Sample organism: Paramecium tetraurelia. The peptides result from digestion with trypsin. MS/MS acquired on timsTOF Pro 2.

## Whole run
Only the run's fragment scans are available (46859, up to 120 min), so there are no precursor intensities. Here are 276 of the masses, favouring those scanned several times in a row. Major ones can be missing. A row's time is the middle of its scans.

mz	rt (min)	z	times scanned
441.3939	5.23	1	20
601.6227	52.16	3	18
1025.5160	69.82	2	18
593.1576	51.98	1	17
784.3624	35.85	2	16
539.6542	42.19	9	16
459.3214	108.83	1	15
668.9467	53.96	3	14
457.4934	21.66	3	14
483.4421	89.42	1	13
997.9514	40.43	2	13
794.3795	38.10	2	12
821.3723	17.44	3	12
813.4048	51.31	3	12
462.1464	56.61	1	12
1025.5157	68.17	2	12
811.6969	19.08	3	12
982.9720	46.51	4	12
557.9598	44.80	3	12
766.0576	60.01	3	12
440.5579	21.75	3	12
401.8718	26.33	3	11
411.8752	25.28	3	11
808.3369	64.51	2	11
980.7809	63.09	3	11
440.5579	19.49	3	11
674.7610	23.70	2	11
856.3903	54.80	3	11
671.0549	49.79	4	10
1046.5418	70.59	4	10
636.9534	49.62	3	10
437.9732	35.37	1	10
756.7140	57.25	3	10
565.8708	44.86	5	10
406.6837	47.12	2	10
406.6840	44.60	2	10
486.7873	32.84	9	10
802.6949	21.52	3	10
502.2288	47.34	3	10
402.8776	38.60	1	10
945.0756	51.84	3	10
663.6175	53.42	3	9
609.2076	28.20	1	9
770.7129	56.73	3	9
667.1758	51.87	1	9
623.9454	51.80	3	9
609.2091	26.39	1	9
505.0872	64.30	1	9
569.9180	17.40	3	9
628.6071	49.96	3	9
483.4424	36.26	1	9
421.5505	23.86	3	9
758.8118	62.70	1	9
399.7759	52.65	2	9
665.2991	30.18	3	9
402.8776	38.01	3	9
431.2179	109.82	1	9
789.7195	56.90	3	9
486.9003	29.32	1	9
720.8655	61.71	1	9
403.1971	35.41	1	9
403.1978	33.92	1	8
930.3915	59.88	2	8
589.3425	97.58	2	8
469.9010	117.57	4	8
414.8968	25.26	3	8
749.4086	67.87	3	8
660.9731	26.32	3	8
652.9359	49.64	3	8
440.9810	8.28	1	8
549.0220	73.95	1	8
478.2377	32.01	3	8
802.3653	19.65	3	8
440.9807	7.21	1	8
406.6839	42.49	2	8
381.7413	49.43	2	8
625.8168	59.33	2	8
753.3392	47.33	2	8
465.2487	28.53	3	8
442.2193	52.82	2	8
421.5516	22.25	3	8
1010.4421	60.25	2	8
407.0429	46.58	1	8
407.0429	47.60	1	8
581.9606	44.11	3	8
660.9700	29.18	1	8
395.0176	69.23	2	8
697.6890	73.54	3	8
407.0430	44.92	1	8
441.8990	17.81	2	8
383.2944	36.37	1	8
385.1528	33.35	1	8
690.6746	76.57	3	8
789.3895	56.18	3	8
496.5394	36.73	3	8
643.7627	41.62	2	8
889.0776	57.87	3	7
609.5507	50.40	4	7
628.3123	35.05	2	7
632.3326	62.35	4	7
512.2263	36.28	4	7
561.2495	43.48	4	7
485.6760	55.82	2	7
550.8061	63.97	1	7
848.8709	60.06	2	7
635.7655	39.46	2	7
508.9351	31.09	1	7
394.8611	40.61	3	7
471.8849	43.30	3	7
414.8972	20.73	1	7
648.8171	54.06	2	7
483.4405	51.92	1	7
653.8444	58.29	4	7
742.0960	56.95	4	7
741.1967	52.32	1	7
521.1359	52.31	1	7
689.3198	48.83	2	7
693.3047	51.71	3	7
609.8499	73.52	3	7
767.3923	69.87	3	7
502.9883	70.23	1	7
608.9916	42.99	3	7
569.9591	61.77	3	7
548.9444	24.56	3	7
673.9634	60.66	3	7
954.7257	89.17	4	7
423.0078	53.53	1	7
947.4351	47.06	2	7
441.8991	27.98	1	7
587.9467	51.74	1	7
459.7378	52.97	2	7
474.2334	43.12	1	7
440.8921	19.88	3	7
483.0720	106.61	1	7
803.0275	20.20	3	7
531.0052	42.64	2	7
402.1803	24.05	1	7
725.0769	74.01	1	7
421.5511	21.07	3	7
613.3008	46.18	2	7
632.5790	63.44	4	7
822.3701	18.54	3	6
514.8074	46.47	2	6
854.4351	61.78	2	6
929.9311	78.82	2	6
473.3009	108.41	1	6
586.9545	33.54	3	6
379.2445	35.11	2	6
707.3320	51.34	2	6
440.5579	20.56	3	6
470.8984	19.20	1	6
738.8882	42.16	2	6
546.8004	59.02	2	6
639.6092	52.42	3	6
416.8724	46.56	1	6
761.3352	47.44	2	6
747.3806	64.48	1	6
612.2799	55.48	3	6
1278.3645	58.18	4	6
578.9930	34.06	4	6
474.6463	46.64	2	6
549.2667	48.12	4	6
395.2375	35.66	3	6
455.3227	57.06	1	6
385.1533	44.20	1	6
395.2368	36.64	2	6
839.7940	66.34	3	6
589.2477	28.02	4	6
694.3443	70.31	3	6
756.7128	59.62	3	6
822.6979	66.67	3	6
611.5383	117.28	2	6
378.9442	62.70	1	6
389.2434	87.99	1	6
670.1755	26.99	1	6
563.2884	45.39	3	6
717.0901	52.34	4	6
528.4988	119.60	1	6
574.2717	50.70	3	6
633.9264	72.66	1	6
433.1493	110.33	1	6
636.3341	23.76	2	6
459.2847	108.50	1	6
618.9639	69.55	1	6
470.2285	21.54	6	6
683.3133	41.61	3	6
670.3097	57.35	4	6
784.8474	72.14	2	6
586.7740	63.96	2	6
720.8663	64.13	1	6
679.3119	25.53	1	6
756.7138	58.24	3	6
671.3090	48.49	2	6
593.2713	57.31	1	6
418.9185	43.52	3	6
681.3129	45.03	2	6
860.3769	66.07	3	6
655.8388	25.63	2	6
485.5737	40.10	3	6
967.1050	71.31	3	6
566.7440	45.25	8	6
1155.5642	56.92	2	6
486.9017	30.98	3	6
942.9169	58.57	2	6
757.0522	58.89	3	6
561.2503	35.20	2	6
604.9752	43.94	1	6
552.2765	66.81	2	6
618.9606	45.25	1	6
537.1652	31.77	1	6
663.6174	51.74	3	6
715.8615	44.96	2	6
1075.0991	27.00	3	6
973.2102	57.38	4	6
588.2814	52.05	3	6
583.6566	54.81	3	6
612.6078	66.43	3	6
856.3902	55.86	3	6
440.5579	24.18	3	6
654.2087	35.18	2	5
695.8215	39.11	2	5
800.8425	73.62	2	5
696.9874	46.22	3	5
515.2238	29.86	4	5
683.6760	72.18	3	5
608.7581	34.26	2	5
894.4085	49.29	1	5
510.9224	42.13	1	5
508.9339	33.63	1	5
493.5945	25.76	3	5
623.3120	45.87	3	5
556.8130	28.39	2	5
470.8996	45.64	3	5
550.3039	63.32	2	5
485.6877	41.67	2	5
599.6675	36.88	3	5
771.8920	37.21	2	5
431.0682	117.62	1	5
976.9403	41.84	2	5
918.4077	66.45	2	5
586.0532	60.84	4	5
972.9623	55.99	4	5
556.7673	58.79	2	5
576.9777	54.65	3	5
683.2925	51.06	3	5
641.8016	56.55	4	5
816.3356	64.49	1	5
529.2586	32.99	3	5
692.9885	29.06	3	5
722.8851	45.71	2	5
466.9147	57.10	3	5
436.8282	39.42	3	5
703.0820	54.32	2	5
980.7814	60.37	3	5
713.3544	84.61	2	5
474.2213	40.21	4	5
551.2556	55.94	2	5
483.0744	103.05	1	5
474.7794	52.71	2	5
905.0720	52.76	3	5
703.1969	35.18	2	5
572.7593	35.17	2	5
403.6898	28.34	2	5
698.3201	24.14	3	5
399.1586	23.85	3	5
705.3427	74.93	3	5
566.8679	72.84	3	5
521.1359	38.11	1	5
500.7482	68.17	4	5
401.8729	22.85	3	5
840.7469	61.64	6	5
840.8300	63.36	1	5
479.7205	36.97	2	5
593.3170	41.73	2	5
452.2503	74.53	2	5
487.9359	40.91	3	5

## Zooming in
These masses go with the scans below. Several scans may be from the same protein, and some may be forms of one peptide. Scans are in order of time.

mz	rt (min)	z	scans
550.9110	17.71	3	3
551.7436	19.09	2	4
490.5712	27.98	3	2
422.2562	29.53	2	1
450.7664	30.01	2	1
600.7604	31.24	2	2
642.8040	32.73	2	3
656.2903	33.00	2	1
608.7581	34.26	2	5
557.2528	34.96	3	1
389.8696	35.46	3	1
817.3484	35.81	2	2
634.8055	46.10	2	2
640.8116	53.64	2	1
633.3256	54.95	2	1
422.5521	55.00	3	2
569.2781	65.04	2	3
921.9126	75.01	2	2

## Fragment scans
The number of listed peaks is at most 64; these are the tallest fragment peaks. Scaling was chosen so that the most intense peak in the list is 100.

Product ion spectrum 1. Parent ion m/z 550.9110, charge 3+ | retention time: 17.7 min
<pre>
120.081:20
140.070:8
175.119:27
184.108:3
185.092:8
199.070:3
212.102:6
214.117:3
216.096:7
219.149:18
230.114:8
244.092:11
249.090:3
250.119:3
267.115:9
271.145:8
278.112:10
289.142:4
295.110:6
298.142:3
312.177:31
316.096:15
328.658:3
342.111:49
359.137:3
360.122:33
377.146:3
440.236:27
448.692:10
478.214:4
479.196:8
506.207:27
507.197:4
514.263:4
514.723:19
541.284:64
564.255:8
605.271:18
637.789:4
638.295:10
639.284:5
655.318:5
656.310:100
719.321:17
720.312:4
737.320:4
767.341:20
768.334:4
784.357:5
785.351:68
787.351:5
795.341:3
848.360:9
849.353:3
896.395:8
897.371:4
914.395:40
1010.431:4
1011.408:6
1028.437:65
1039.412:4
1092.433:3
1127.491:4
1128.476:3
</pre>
Possible identities:
1) QTM(ox)FVNEEDTQHR, probability 99%
From: PiggyBac transposable element-derived protein domain-containing protein (GSPATT00016627001, A0DFJ7)
Assignments: 120.081 imm. F; 175.119 y1; 212.102 b2-H2O; 214.117 internal-VN; 216.096 internal-NE-CO; 230.114 b2; 244.092 internal-NE; 249.090 internal-TM(ox); 267.115 internal-M(ox)F-CO; 271.145 y4^2; 295.110 internal-M(ox)F; 312.177 y2; 328.658 y5^2; 359.137 b3-H2O; 360.122 b3-NH3; 377.146 b3; 440.236 y3; 448.692 y7-H2O^2; 506.207 b4-H2O; 514.723 y8^2; 541.284 y4; 564.255 y9^2; 605.271 b5-H2O; 637.789 y10^2; 638.295 y5-H2O; 639.284 y5-NH3; 656.310 y5; 719.321 b6-H2O; 737.320 b6; 767.341 y6-H2O; 768.334 y6-NH3; 785.351 y6; 848.360 b7-H2O; 897.371 y7-NH3; 914.395 y7; 1010.431 y8-H2O; 1011.408 y8-NH3; 1028.437 y8; 1092.433 b9-H2O

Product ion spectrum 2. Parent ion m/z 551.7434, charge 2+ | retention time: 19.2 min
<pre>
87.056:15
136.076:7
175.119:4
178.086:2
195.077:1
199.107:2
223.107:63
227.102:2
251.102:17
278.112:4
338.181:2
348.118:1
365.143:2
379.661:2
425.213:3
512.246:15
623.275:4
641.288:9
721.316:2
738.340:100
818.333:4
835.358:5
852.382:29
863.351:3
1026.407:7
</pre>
Possible identities:
1) SYNPESSYR, probability 99%
From: PiggyBac transposable element-derived protein domain-containing protein (GSPATT00016627001, A0DFJ7)
Assignments: 87.056 imm. N; 136.076 imm. Y; 175.119 y1; 199.107 internal-PE-CO; 223.107 a2; 227.102 internal-PE; 251.102 b2; 278.112 internal-YN; 338.181 y2; 348.118 b3-NH3; 365.143 b3; 425.213 y3; 512.246 y4; 623.275 y5-H2O; 641.288 y5; 721.316 y6-NH3; 738.340 y6; 835.358 y7-NH3; 852.382 y7

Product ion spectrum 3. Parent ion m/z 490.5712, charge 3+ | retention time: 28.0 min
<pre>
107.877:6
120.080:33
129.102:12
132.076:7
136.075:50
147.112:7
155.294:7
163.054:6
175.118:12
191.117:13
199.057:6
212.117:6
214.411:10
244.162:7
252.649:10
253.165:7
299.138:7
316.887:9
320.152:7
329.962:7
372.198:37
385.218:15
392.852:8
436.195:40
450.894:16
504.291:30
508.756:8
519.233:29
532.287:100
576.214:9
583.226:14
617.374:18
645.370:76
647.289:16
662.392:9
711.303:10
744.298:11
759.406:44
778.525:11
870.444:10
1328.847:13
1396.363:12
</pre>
Possible identities:
1) IRDFLNQM(ox)NM(ox)R, probability 99%
From: PiggyBac transposable element-derived protein domain-containing protein (GSPATT00016627001, A0DFJ7)
Assignments: 120.080 imm. F; 175.118 y1; 253.165 b2-NH3; 372.198 y3-CH4SO; 385.218 b3; 436.195 y3; 504.291 a4; 508.756 b8-H2O^2; 519.233 y4-CH4SO; 532.287 b4; 583.226 y4; 617.374 a5; 645.370 b5; 647.289 y5-CH4SO; 711.303 y5; 759.406 b6; 870.444 b7-NH3

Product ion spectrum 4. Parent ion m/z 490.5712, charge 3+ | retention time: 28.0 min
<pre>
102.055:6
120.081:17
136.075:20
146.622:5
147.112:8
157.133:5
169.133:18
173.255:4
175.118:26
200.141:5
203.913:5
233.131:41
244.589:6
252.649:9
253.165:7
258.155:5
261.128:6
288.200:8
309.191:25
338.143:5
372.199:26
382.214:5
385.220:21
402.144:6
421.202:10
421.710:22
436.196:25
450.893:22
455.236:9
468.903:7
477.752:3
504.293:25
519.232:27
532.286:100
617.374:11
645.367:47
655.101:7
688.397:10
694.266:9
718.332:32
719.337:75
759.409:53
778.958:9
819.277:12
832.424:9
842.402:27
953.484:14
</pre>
Same precursor as scan 3 and at about the same time. Shared peaks include that scan's b3, b4, b5, b6, y1 and y3.
Possible identities:
1) IRDFLNQM(ox)NM(ox)R, probability 99%
From: PiggyBac transposable element-derived protein domain-containing protein (GSPATT00016627001, A0DFJ7)
Assignments: 120.081 imm. F; 175.118 y1; 253.165 b2-NH3; 258.155 y2-CH4SO; 372.199 y3-CH4SO; 385.220 b3; 436.196 y3; 504.293 a4; 519.232 y4-CH4SO; 532.286 b4; 617.374 a5; 645.367 b5; 694.266 y5-NH3; 759.409 b6

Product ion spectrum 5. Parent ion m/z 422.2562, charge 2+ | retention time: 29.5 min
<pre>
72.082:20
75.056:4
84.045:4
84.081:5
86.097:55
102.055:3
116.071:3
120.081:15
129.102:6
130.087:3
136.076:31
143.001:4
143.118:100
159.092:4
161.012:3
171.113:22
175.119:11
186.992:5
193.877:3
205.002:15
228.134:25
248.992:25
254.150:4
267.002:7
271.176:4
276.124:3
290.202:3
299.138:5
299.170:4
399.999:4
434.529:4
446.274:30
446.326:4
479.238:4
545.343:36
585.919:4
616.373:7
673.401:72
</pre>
Possible identities:
1) GIGAVGTIR, probability 99%
From: PiggyBac transposable element-derived protein domain-containing protein (GSPATT00016627001, A0DFJ7)
Assignments: 72.082 imm. V; 86.097 imm. L/I; 143.118 a2; 171.113 b2; 175.119 y1; 228.134 b3; 271.176 y2-NH3; 299.170 b4; 446.274 y4; 545.343 y5; 616.373 y6; 673.401 y7

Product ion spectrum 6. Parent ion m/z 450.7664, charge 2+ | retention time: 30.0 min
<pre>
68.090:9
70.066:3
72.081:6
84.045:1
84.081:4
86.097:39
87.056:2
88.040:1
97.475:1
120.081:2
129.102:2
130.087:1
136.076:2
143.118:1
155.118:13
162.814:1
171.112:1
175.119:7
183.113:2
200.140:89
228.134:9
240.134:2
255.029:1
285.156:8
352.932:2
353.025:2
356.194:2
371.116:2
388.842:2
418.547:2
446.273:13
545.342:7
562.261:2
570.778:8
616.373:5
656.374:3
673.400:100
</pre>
Relative to scan 5, this peptide measures about 57.02 Da heavier. Recurring here: that scan's y1, y4, y5, y6 and y7. Shifted by that mass: scan 5's b2 to 228.134, b3 to 285.156, b4 to 356.194.
Possible identities:
1) (cam)-GIGAVGTIR, probability 70%
2) another sequence or form, probability 30%
From: PiggyBac transposable element-derived protein domain-containing protein (GSPATT00016627001, A0DFJ7), if the peptide is right
Assignments: 72.081 imm. V; 86.097 imm. L/I; 87.056 a1; 143.118 internal-IG-CO; 171.112 internal-IG; 175.119 y1; 200.140 a2; 228.134 b2; 285.156 b3; 356.194 b4; 446.273 y4; 545.342 y5; 616.373 y6; 656.374 y7-NH3; 673.400 y7

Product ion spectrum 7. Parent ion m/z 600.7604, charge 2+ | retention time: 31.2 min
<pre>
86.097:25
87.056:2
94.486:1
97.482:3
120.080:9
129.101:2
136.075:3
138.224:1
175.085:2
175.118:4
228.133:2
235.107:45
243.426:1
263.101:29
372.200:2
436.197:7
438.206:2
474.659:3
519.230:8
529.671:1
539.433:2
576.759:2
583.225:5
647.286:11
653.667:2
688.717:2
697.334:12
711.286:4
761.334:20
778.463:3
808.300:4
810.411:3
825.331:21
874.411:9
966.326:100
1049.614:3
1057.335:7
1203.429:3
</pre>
Against scan 3, the neutral mass is about 269.19 Da lighter. The peaks in common include that scan's y1, y3, y4 and y5. Moved by the same mass: scan 3's b4 to 263.101 (b2 here).
Possible identities:
1) DFLNQM(ox)NM(ox)R, probability 99%
From: PiggyBac transposable element-derived protein domain-containing protein (GSPATT00016627001, A0DFJ7)
Assignments: 86.097 imm. L/I; 87.056 imm. N; 120.080 imm. F; 175.118 y1; 228.133 internal-LN; 235.107 a2; 263.101 b2; 372.200 y3-CH4SO; 436.197 y3; 519.230 y4-CH4SO; 583.225 y4; 647.286 y5-CH4SO; 711.286 y5; 761.334 y6-CH4SO; 808.300 y6-NH3; 825.331 y6; 874.411 y7-CH4SO

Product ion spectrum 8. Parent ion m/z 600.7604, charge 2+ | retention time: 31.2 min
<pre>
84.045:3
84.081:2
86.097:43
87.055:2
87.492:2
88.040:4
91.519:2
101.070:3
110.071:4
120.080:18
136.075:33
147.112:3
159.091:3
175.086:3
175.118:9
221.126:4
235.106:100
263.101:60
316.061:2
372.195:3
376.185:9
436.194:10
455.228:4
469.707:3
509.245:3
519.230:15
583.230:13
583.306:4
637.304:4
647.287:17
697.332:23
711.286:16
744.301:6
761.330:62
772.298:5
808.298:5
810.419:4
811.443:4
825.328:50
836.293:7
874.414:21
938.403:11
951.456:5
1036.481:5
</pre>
The same precursor as scan 7 and at about the same time. Shared peaks include scan 7's b2, y1, y3, y4, y5 and y6.
Possible identities:
1) DFLNQM(ox)NM(ox)R, probability 99%
From: PiggyBac transposable element-derived protein domain-containing protein (GSPATT00016627001, A0DFJ7)
Assignments: 84.045 imm. Q-NH3; 86.097 imm. L/I; 87.055 imm. N; 88.040 a1; 101.070 imm. Q; 120.080 imm. F; 175.118 y1; 235.106 a2; 263.101 b2; 372.195 y3-CH4SO; 376.185 b3; 436.194 y3; 469.707 y7^2; 519.230 y4-CH4SO; 583.230 y4; 647.287 y5-CH4SO; 711.286 y5; 761.330 y6-CH4SO; 808.298 y6-NH3; 825.328 y6; 874.414 y7-CH4SO; 938.403 y7

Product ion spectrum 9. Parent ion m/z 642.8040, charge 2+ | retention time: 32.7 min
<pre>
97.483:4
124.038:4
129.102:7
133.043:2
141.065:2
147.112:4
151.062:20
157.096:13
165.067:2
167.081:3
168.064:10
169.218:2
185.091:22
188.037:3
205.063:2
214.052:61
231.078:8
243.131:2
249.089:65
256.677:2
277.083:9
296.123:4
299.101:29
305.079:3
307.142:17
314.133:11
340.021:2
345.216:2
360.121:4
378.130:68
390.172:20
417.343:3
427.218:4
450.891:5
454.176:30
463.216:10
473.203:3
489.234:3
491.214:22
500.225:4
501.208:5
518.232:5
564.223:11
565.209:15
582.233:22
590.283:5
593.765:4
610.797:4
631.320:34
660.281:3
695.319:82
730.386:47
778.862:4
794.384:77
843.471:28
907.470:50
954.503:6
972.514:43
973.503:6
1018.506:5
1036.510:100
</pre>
Possible identities:
1) TM(ox)ELVLQM(ox)C(cam)K, probability 99%
From: PiggyBac transposable element-derived protein domain-containing protein (GSPATT00016627001, A0DFJ7)
Assignments: 129.102 y1-H2O; 133.043 imm. C(cam); 147.112 y1; 185.091 b2-CH4SO; 231.078 b2-H2O; 243.131 internal-EL; 249.089 b2; 277.083 internal-M(ox)E; 307.142 y2; 314.133 b3-CH4SO; 360.121 b3-H2O; 378.130 b3; 427.218 b4-CH4SO; 454.176 y3; 463.216 a4; 473.203 b4-H2O; 489.234 internal-M(ox)ELV; 491.214 b4; 564.223 y4-H2O; 565.209 y4-NH3; 582.233 y4; 590.283 b5; 610.797 precursor-CH4SO^2; 631.320 y5-CH4SO; 695.319 y5; 730.386 y6-CH4SO; 794.384 y6; 843.471 y7-CH4SO; 907.470 y7; 972.514 y8-CH4SO; 1018.506 y8-H2O; 1036.510 y8

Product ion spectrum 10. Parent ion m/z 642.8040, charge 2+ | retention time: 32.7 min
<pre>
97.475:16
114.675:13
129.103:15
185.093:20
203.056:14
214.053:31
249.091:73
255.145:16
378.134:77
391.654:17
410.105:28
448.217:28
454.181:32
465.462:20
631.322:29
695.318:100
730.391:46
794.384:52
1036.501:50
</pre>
The same precursor as scan 9 and at about the same time. Shared peaks include scan 9's b2, b3, y3, y5, y6 and y8.
Possible identities:
1) TM(ox)ELVLQM(ox)C(cam)K, probability 99%
From: PiggyBac transposable element-derived protein domain-containing protein (GSPATT00016627001, A0DFJ7)
Assignments: 129.103 y1-H2O; 185.093 b2-CH4SO; 249.091 b2; 378.134 b3; 454.181 y3; 631.322 y5-CH4SO; 695.318 y5; 730.391 y6-CH4SO; 794.384 y6; 1036.501 y8

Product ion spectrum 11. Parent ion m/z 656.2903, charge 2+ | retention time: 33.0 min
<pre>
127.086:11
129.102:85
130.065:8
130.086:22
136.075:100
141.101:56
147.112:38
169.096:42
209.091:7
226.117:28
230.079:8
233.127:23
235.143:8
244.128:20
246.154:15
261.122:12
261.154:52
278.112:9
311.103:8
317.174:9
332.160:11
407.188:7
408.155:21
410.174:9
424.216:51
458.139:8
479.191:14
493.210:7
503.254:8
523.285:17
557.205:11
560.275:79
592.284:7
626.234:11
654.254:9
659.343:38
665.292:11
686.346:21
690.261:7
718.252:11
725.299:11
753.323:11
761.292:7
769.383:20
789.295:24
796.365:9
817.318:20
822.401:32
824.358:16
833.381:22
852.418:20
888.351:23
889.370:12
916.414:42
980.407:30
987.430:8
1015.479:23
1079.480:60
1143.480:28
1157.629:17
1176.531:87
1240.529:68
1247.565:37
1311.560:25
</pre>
Possible identities:
1) APYM(ox)M(ox)YVYNK, probability 99%
From: PiggyBac transposable element-derived protein domain-containing protein (GSPATT00016627001, A0DFJ7)
Assignments: 129.102 y1-H2O; 130.086 y1-NH3; 136.075 imm. Y; 141.101 a2; 147.112 y1; 169.096 b2; 233.127 internal-PY-CO; 244.128 y2-NH3; 261.122 internal-PY; 261.154 y2; 278.112 internal-YN; 311.103 internal-YM(ox); 332.160 b3; 407.188 y3-NH3; 408.155 internal-PYM(ox); 424.216 y3; 458.139 internal-YM(ox)M(ox); 479.191 b4; 523.285 y4; 557.205 internal-M(ox)M(ox)YV; 626.234 b5; 686.346 y5; 718.252 internal-PYM(ox)M(ox)Y; 761.292 a6; 769.383 y6-CH4SO; 789.295 b6; 817.318 internal-PYM(ox)M(ox)YV; 824.358 b7-CH4SO; 833.381 y6; 888.351 b7; 916.414 y7-CH4SO; 980.407 y7; 1079.480 y8-CH4SO; 1143.480 y8; 1176.531 y9-CH4SO; 1240.529 y9; 1311.560 precursor
Likely co-fragmented peptide: NAHSATTWSGQYVGGAEAR/3 at m/z 654.97, with 246.154 y2; 410.174 b4; 503.254 y5; 560.275 y6; 659.343 y7; 822.401 y8

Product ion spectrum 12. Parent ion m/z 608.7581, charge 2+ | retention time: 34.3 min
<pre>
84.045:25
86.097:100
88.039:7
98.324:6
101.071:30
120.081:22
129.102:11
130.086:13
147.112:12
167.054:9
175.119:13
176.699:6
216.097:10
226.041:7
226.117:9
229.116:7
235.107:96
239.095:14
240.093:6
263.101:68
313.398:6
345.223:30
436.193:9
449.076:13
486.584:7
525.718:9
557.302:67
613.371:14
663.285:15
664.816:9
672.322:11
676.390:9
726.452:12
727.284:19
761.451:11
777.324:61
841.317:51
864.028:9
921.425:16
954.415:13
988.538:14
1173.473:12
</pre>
Compared with scan 7, this peptide measures about 16.00 Da heavier. The peaks in common include that scan's b2, y1 and y3. Shifted by that mass: scan 7's y5 to 727.284, y6 to 841.317.
Possible identities:
1) DFLNQM(diox)NM(ox)R, probability 90%
From: PiggyBac transposable element-derived protein domain-containing protein (GSPATT00016627001, A0DFJ7)
Assignments: 84.045 imm. Q-NH3; 86.097 imm. L/I; 88.039 a1; 101.071 imm. Q; 120.081 imm. F; 175.119 y1; 235.107 a2; 263.101 b2; 436.193 y3; 663.285 y5-CH4SO; 727.284 y5; 777.324 y6-CH4SO; 841.317 y6; 954.415 y7

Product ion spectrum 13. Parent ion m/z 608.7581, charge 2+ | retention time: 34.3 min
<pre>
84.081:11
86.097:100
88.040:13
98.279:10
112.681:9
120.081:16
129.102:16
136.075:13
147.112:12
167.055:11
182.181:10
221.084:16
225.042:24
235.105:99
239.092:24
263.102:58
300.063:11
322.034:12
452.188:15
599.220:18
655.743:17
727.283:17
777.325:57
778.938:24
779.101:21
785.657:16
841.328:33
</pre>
Same precursor as scan 12 and at about the same time. A modification may sit on another residue here, which would move the fragments between the two sites. Shared peaks include that scan's b2, y5 and y6.
Possible identities:
1) DFLNQM(ox)NM(diox)R, probability 85%
2) another sequence or form, probability 15%
From: PiggyBac transposable element-derived protein domain-containing protein (GSPATT00016627001, A0DFJ7)
Assignments: 86.097 imm. L/I; 88.040 a1; 120.081 imm. F; 235.105 a2; 263.102 b2; 452.188 y3; 599.220 y4; 727.283 y5; 777.325 y6-CH4SO; 841.328 y6

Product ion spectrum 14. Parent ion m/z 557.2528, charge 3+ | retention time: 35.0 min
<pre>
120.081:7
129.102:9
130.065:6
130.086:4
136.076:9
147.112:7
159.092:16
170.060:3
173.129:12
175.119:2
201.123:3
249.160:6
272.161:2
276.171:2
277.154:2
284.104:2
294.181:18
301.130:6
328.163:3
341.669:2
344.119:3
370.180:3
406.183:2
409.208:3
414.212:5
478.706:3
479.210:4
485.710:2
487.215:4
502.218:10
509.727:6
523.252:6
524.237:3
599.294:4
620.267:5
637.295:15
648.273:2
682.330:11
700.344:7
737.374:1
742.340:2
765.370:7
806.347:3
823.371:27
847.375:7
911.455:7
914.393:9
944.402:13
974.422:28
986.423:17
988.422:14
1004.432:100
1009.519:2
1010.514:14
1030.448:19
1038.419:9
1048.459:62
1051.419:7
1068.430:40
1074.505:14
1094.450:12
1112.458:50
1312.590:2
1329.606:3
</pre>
Possible identities:
1) LYHGQTM(ox)WNNDFK, probability 99%
From: PiggyBac transposable element-derived protein domain-containing protein (GSPATT00016627001, A0DFJ7)
Assignments: 120.081 imm. F; 129.102 y1-H2O; 130.086 y1-NH3; 136.076 imm. Y; 147.112 y1; 159.092 imm. W; 249.160 a2; 276.171 y2-H2O; 277.154 b2; 294.181 y2; 341.669 b6-H2O^2; 344.119 internal-NND; 409.208 y3; 414.212 b3; 485.710 y7^2; 523.252 y4; 599.294 b5; 620.267 y5-NH3; 637.295 y5; 682.330 b6-H2O; 700.344 b6; 806.347 y6-NH3; 823.371 y6; 847.375 b7

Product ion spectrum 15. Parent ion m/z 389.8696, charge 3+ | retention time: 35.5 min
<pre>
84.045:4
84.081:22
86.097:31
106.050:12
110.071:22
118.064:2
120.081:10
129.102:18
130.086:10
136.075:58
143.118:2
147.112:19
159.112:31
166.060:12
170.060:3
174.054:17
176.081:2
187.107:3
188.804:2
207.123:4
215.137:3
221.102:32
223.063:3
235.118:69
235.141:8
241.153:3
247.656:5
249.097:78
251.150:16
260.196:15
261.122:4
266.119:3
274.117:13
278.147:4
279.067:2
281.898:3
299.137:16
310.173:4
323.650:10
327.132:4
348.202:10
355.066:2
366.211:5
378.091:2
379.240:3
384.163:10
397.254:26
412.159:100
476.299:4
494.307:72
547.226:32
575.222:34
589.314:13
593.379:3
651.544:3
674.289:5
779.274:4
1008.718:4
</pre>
Possible identities:
1) (pyro)-QHYYVPHLK, probability 99%
From: PiggyBac transposable element-derived protein domain-containing protein (GSPATT00016627001, A0DFJ7)
Assignments: 84.045 a1; 84.081 imm. K-NH3; 86.097 imm. L/I; 110.071 imm. H; 129.102 y1-H2O; 130.086 y1-NH3; 136.075 imm. Y; 147.112 y1; 207.123 internal-PH-CO; 221.102 a2; 235.118 internal-PH; 247.656 y4^2; 249.097 b2; 251.150 internal-HL; 260.196 y2; 299.137 internal-YY-CO; 327.132 internal-YY; 348.202 internal-PHL; 384.163 a3; 397.254 y3; 412.159 b3; 476.299 y4-H2O; 494.307 y4; 547.226 a4; 575.222 b4; 593.379 y5; 674.289 b5

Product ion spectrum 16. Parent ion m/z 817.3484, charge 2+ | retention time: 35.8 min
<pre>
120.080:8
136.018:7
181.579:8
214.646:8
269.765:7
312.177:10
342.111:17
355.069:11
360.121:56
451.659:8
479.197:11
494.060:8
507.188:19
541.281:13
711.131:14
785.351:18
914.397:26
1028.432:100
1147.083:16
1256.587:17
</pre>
Compared with scan 1, this peptide measures about 17.03 Da lighter. The peaks in common include that scan's y2, y4, y6, y7 and y8. Moved by the same mass: scan 1's b3 to 360.121.
Possible identities:
1) (pyro)-QTM(ox)FVNEEDTQHR, probability 99%
From: PiggyBac transposable element-derived protein domain-containing protein (GSPATT00016627001, A0DFJ7)
Assignments: 120.080 imm. F; 312.177 y2; 342.111 b3-H2O; 360.121 b3; 479.197 a4; 507.188 b4; 541.281 y4; 785.351 y6; 914.397 y7; 1028.432 y8

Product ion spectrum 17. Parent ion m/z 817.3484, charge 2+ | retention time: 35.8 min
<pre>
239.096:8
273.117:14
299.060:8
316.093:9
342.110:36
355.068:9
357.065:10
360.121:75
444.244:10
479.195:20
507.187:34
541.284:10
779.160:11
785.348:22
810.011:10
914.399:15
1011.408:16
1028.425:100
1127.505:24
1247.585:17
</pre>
The same precursor as scan 16 and at about the same time. Shared peaks include scan 16's b3, b4, y4, y6, y7 and y8.
Possible identities:
1) (pyro)-QTM(ox)FVNEEDTQHR, probability 99%
From: PiggyBac transposable element-derived protein domain-containing protein (GSPATT00016627001, A0DFJ7)
Assignments: 342.110 b3-H2O; 360.121 b3; 479.195 a4; 507.187 b4; 541.284 y4; 785.348 y6; 914.399 y7; 1011.408 y8-NH3; 1028.425 y8; 1127.505 y9

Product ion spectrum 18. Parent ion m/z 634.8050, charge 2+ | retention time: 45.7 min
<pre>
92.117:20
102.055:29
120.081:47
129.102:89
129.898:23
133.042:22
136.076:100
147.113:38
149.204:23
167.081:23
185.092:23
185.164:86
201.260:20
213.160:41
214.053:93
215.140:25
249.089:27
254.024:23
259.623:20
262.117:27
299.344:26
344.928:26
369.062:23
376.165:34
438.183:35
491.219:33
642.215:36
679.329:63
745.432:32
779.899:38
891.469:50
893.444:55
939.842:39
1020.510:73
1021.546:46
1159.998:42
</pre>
Compared with scan 9, this peptide measures about 16.00 Da lighter. Recurring here: that scan's b2, b4 and y1. Moved by the same mass: scan 9's y3 to 438.183, y5 to 679.329, y7 to 891.469, y8 to 1020.510.
Possible identities:
1) TM(ox)ELVLQMC(cam)K, probability 99%
From: PiggyBac transposable element-derived protein domain-containing protein (GSPATT00016627001, A0DFJ7)
Assignments: 102.055 imm. E; 129.102 y1-H2O; 133.042 imm. C(cam); 147.113 y1; 185.092 b2-CH4SO; 249.089 b2; 438.183 y3; 491.219 b4; 679.329 y5; 891.469 y7; 1020.510 y8

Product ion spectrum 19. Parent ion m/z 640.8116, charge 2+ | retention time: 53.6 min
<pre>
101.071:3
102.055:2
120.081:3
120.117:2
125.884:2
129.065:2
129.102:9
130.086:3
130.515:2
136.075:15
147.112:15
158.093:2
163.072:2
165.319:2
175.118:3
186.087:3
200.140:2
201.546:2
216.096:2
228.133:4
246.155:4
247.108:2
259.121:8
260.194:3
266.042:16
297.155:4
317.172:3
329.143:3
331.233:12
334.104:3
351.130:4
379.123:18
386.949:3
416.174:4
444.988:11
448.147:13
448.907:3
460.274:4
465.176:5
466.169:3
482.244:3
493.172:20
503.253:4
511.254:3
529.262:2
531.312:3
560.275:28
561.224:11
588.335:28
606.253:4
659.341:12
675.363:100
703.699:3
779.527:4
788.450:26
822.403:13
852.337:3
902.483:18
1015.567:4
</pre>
Possible identities:
1) NC(triox)LNISGAEALK, probability 90%
From: PiggyBac transposable element-derived protein domain-containing protein (GSPATT00016627001, A0DFJ7)
Assignments: 101.071 internal-GA-CO; 102.055 imm. E; 129.065 internal-GA; 129.102 y1-H2O; 130.086 y1-NH3; 147.112 y1; 200.140 internal-LN-CO; 216.096 internal-SGA; 228.133 internal-LN; 260.194 y2; 266.042 b2; 329.143 internal-GAEA; 331.233 y3; 351.130 a3; 379.123 b3; 460.274 y4; 465.176 a4; 493.172 b4; 531.312 y5; 588.335 y6; 606.253 b5; 675.363 y7; 788.450 y8; 902.483 y9; 1015.567 y10

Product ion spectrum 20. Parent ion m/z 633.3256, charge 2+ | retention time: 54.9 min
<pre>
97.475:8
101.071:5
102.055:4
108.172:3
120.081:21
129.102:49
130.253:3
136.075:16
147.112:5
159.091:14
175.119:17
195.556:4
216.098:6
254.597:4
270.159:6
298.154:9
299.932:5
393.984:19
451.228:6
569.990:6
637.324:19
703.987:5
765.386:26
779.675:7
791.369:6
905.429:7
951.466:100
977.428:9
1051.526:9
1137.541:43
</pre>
Possible identities:
1) KWWQSVFER, probability 99%
From: PiggyBac transposable element-derived protein domain-containing protein (GSPATT00016627001, A0DFJ7)
Assignments: 101.071 imm. Q; 102.055 imm. E; 120.081 imm. F; 159.091 imm. W; 175.119 y1; 216.098 internal-QS; 298.154 b2-NH3; 451.228 y3; 637.324 y5; 765.386 y6; 951.466 y7; 1137.541 y8

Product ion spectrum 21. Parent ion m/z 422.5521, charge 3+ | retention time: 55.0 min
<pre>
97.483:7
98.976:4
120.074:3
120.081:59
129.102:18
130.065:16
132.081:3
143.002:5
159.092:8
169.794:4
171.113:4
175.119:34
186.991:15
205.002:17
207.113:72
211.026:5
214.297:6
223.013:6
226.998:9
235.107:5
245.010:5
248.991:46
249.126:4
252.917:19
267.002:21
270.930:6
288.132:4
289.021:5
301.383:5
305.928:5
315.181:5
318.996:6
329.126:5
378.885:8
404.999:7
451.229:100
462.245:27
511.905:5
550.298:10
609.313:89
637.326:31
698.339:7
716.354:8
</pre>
Same neutral mass as scan 20, in a different charge state and at about the same time. Recurring here: that scan's y1, y3 and y5.
Possible identities:
1) KWWQSVFER, probability 99%
From: PiggyBac transposable element-derived protein domain-containing protein (GSPATT00016627001, A0DFJ7)
Assignments: 120.081 imm. F; 159.092 imm. W; 175.119 y1; 315.181 b2; 451.229 y3; 550.298 y4; 637.326 y5; 698.339 b5-H2O; 716.354 b5

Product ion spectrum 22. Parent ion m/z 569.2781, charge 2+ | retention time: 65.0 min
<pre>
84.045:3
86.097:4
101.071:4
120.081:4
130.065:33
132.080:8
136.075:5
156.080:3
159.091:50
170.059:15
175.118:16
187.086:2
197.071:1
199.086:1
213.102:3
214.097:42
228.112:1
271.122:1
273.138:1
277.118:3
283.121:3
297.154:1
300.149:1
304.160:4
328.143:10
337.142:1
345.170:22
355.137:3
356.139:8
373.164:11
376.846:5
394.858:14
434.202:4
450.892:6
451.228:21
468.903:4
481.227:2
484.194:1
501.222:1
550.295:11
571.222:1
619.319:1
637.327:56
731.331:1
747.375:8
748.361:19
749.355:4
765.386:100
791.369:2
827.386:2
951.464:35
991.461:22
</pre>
Compared with scan 21, the neutral mass is about 128.09 Da lighter. Recurring here: scan 21's y1, y3, y4 and y5.
Possible identities:
1) WWQSVFER, probability 99%
From: PiggyBac transposable element-derived protein domain-containing protein (GSPATT00016627001, A0DFJ7)
Assignments: 84.045 imm. E-H2O; 101.071 imm. Q; 120.081 imm. F; 159.091 imm. W; 175.118 y1; 277.118 internal-FE; 304.160 y2; 345.170 a2; 373.164 b2; 434.202 y3-NH3; 451.228 y3; 484.194 b3-NH3; 501.222 b3; 550.295 y4; 571.222 b4-NH3; 619.319 y5-H2O; 637.327 y5; 747.375 y6-H2O; 748.361 y6-NH3; 765.386 y6; 951.464 y7

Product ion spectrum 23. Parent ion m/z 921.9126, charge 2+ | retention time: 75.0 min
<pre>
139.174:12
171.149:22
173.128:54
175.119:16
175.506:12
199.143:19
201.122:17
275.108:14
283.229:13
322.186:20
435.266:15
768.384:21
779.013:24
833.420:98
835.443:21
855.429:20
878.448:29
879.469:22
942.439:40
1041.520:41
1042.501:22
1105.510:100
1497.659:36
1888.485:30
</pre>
Possible identities:
1) VVM(ox)DNYYSSWM(ox)LFR, probability 95%
From: PiggyBac transposable element-derived protein domain-containing protein (GSPATT00016627001, A0DFJ7)
Assignments: 171.149 a2; 175.119 y1; 199.143 b2; 322.186 y2; 435.266 y3; 768.384 y5; 855.429 y6; 878.448 y7-CH4SO; 942.439 y7; 1105.510 y8; 1497.659 y11

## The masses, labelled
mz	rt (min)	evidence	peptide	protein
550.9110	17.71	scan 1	QTM(ox)FVNEEDTQHR	PiggyBac transposable element-derived protein domain-containing protein (A0DFJ7)
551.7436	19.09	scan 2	SYNPESSYR	PiggyBac transposable element-derived protein domain-containing protein (A0DFJ7)
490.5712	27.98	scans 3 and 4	IRDFLNQM(ox)NM(ox)R	PiggyBac transposable element-derived protein domain-containing protein (A0DFJ7)
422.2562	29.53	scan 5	GIGAVGTIR	PiggyBac transposable element-derived protein domain-containing protein (A0DFJ7)
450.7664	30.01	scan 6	(cam)-GIGAVGTIR (uncertain)	PiggyBac transposable element-derived protein domain-containing protein (A0DFJ7), if the peptide is right
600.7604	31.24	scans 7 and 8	DFLNQM(ox)NM(ox)R	PiggyBac transposable element-derived protein domain-containing protein (A0DFJ7)
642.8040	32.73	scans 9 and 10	TM(ox)ELVLQM(ox)C(cam)K	PiggyBac transposable element-derived protein domain-containing protein (A0DFJ7)
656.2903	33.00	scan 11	APYM(ox)M(ox)YVYNK	PiggyBac transposable element-derived protein domain-containing protein (A0DFJ7)
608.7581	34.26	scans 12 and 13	DFLNQM(diox)NM(ox)R	PiggyBac transposable element-derived protein domain-containing protein (A0DFJ7)
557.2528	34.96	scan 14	LYHGQTM(ox)WNNDFK	PiggyBac transposable element-derived protein domain-containing protein (A0DFJ7)
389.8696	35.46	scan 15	(pyro)-QHYYVPHLK	PiggyBac transposable element-derived protein domain-containing protein (A0DFJ7)
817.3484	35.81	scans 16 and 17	(pyro)-QTM(ox)FVNEEDTQHR	PiggyBac transposable element-derived protein domain-containing protein (A0DFJ7)
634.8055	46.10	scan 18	TM(ox)ELVLQMC(cam)K	PiggyBac transposable element-derived protein domain-containing protein (A0DFJ7)
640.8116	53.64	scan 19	NC(triox)LNISGAEALK	PiggyBac transposable element-derived protein domain-containing protein (A0DFJ7)
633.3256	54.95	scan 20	KWWQSVFER	PiggyBac transposable element-derived protein domain-containing protein (A0DFJ7)
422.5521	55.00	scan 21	KWWQSVFER	PiggyBac transposable element-derived protein domain-containing protein (A0DFJ7)
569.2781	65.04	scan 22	WWQSVFER	PiggyBac transposable element-derived protein domain-containing protein (A0DFJ7)
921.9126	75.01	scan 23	VVM(ox)DNYYSSWM(ox)LFR	PiggyBac transposable element-derived protein domain-containing protein (A0DFJ7)

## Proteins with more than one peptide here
- Scans 1, 2, 3, 4, 5, 7, 8, 9, 10, 11, 12, 13, 14, 15, 16, 17, 18, 19, 20, 21, 22 and 23: 13 peptides of PiggyBac transposable element-derived protein domain-containing protein (GSPATT00016627001, A0DFJ7). These scans cover residues 356-367, 377-387, 444-479, 488-501, 507-515, 585-603, 626-634 and 649-657 of its 1065 residues. Scan 6 may belong here too.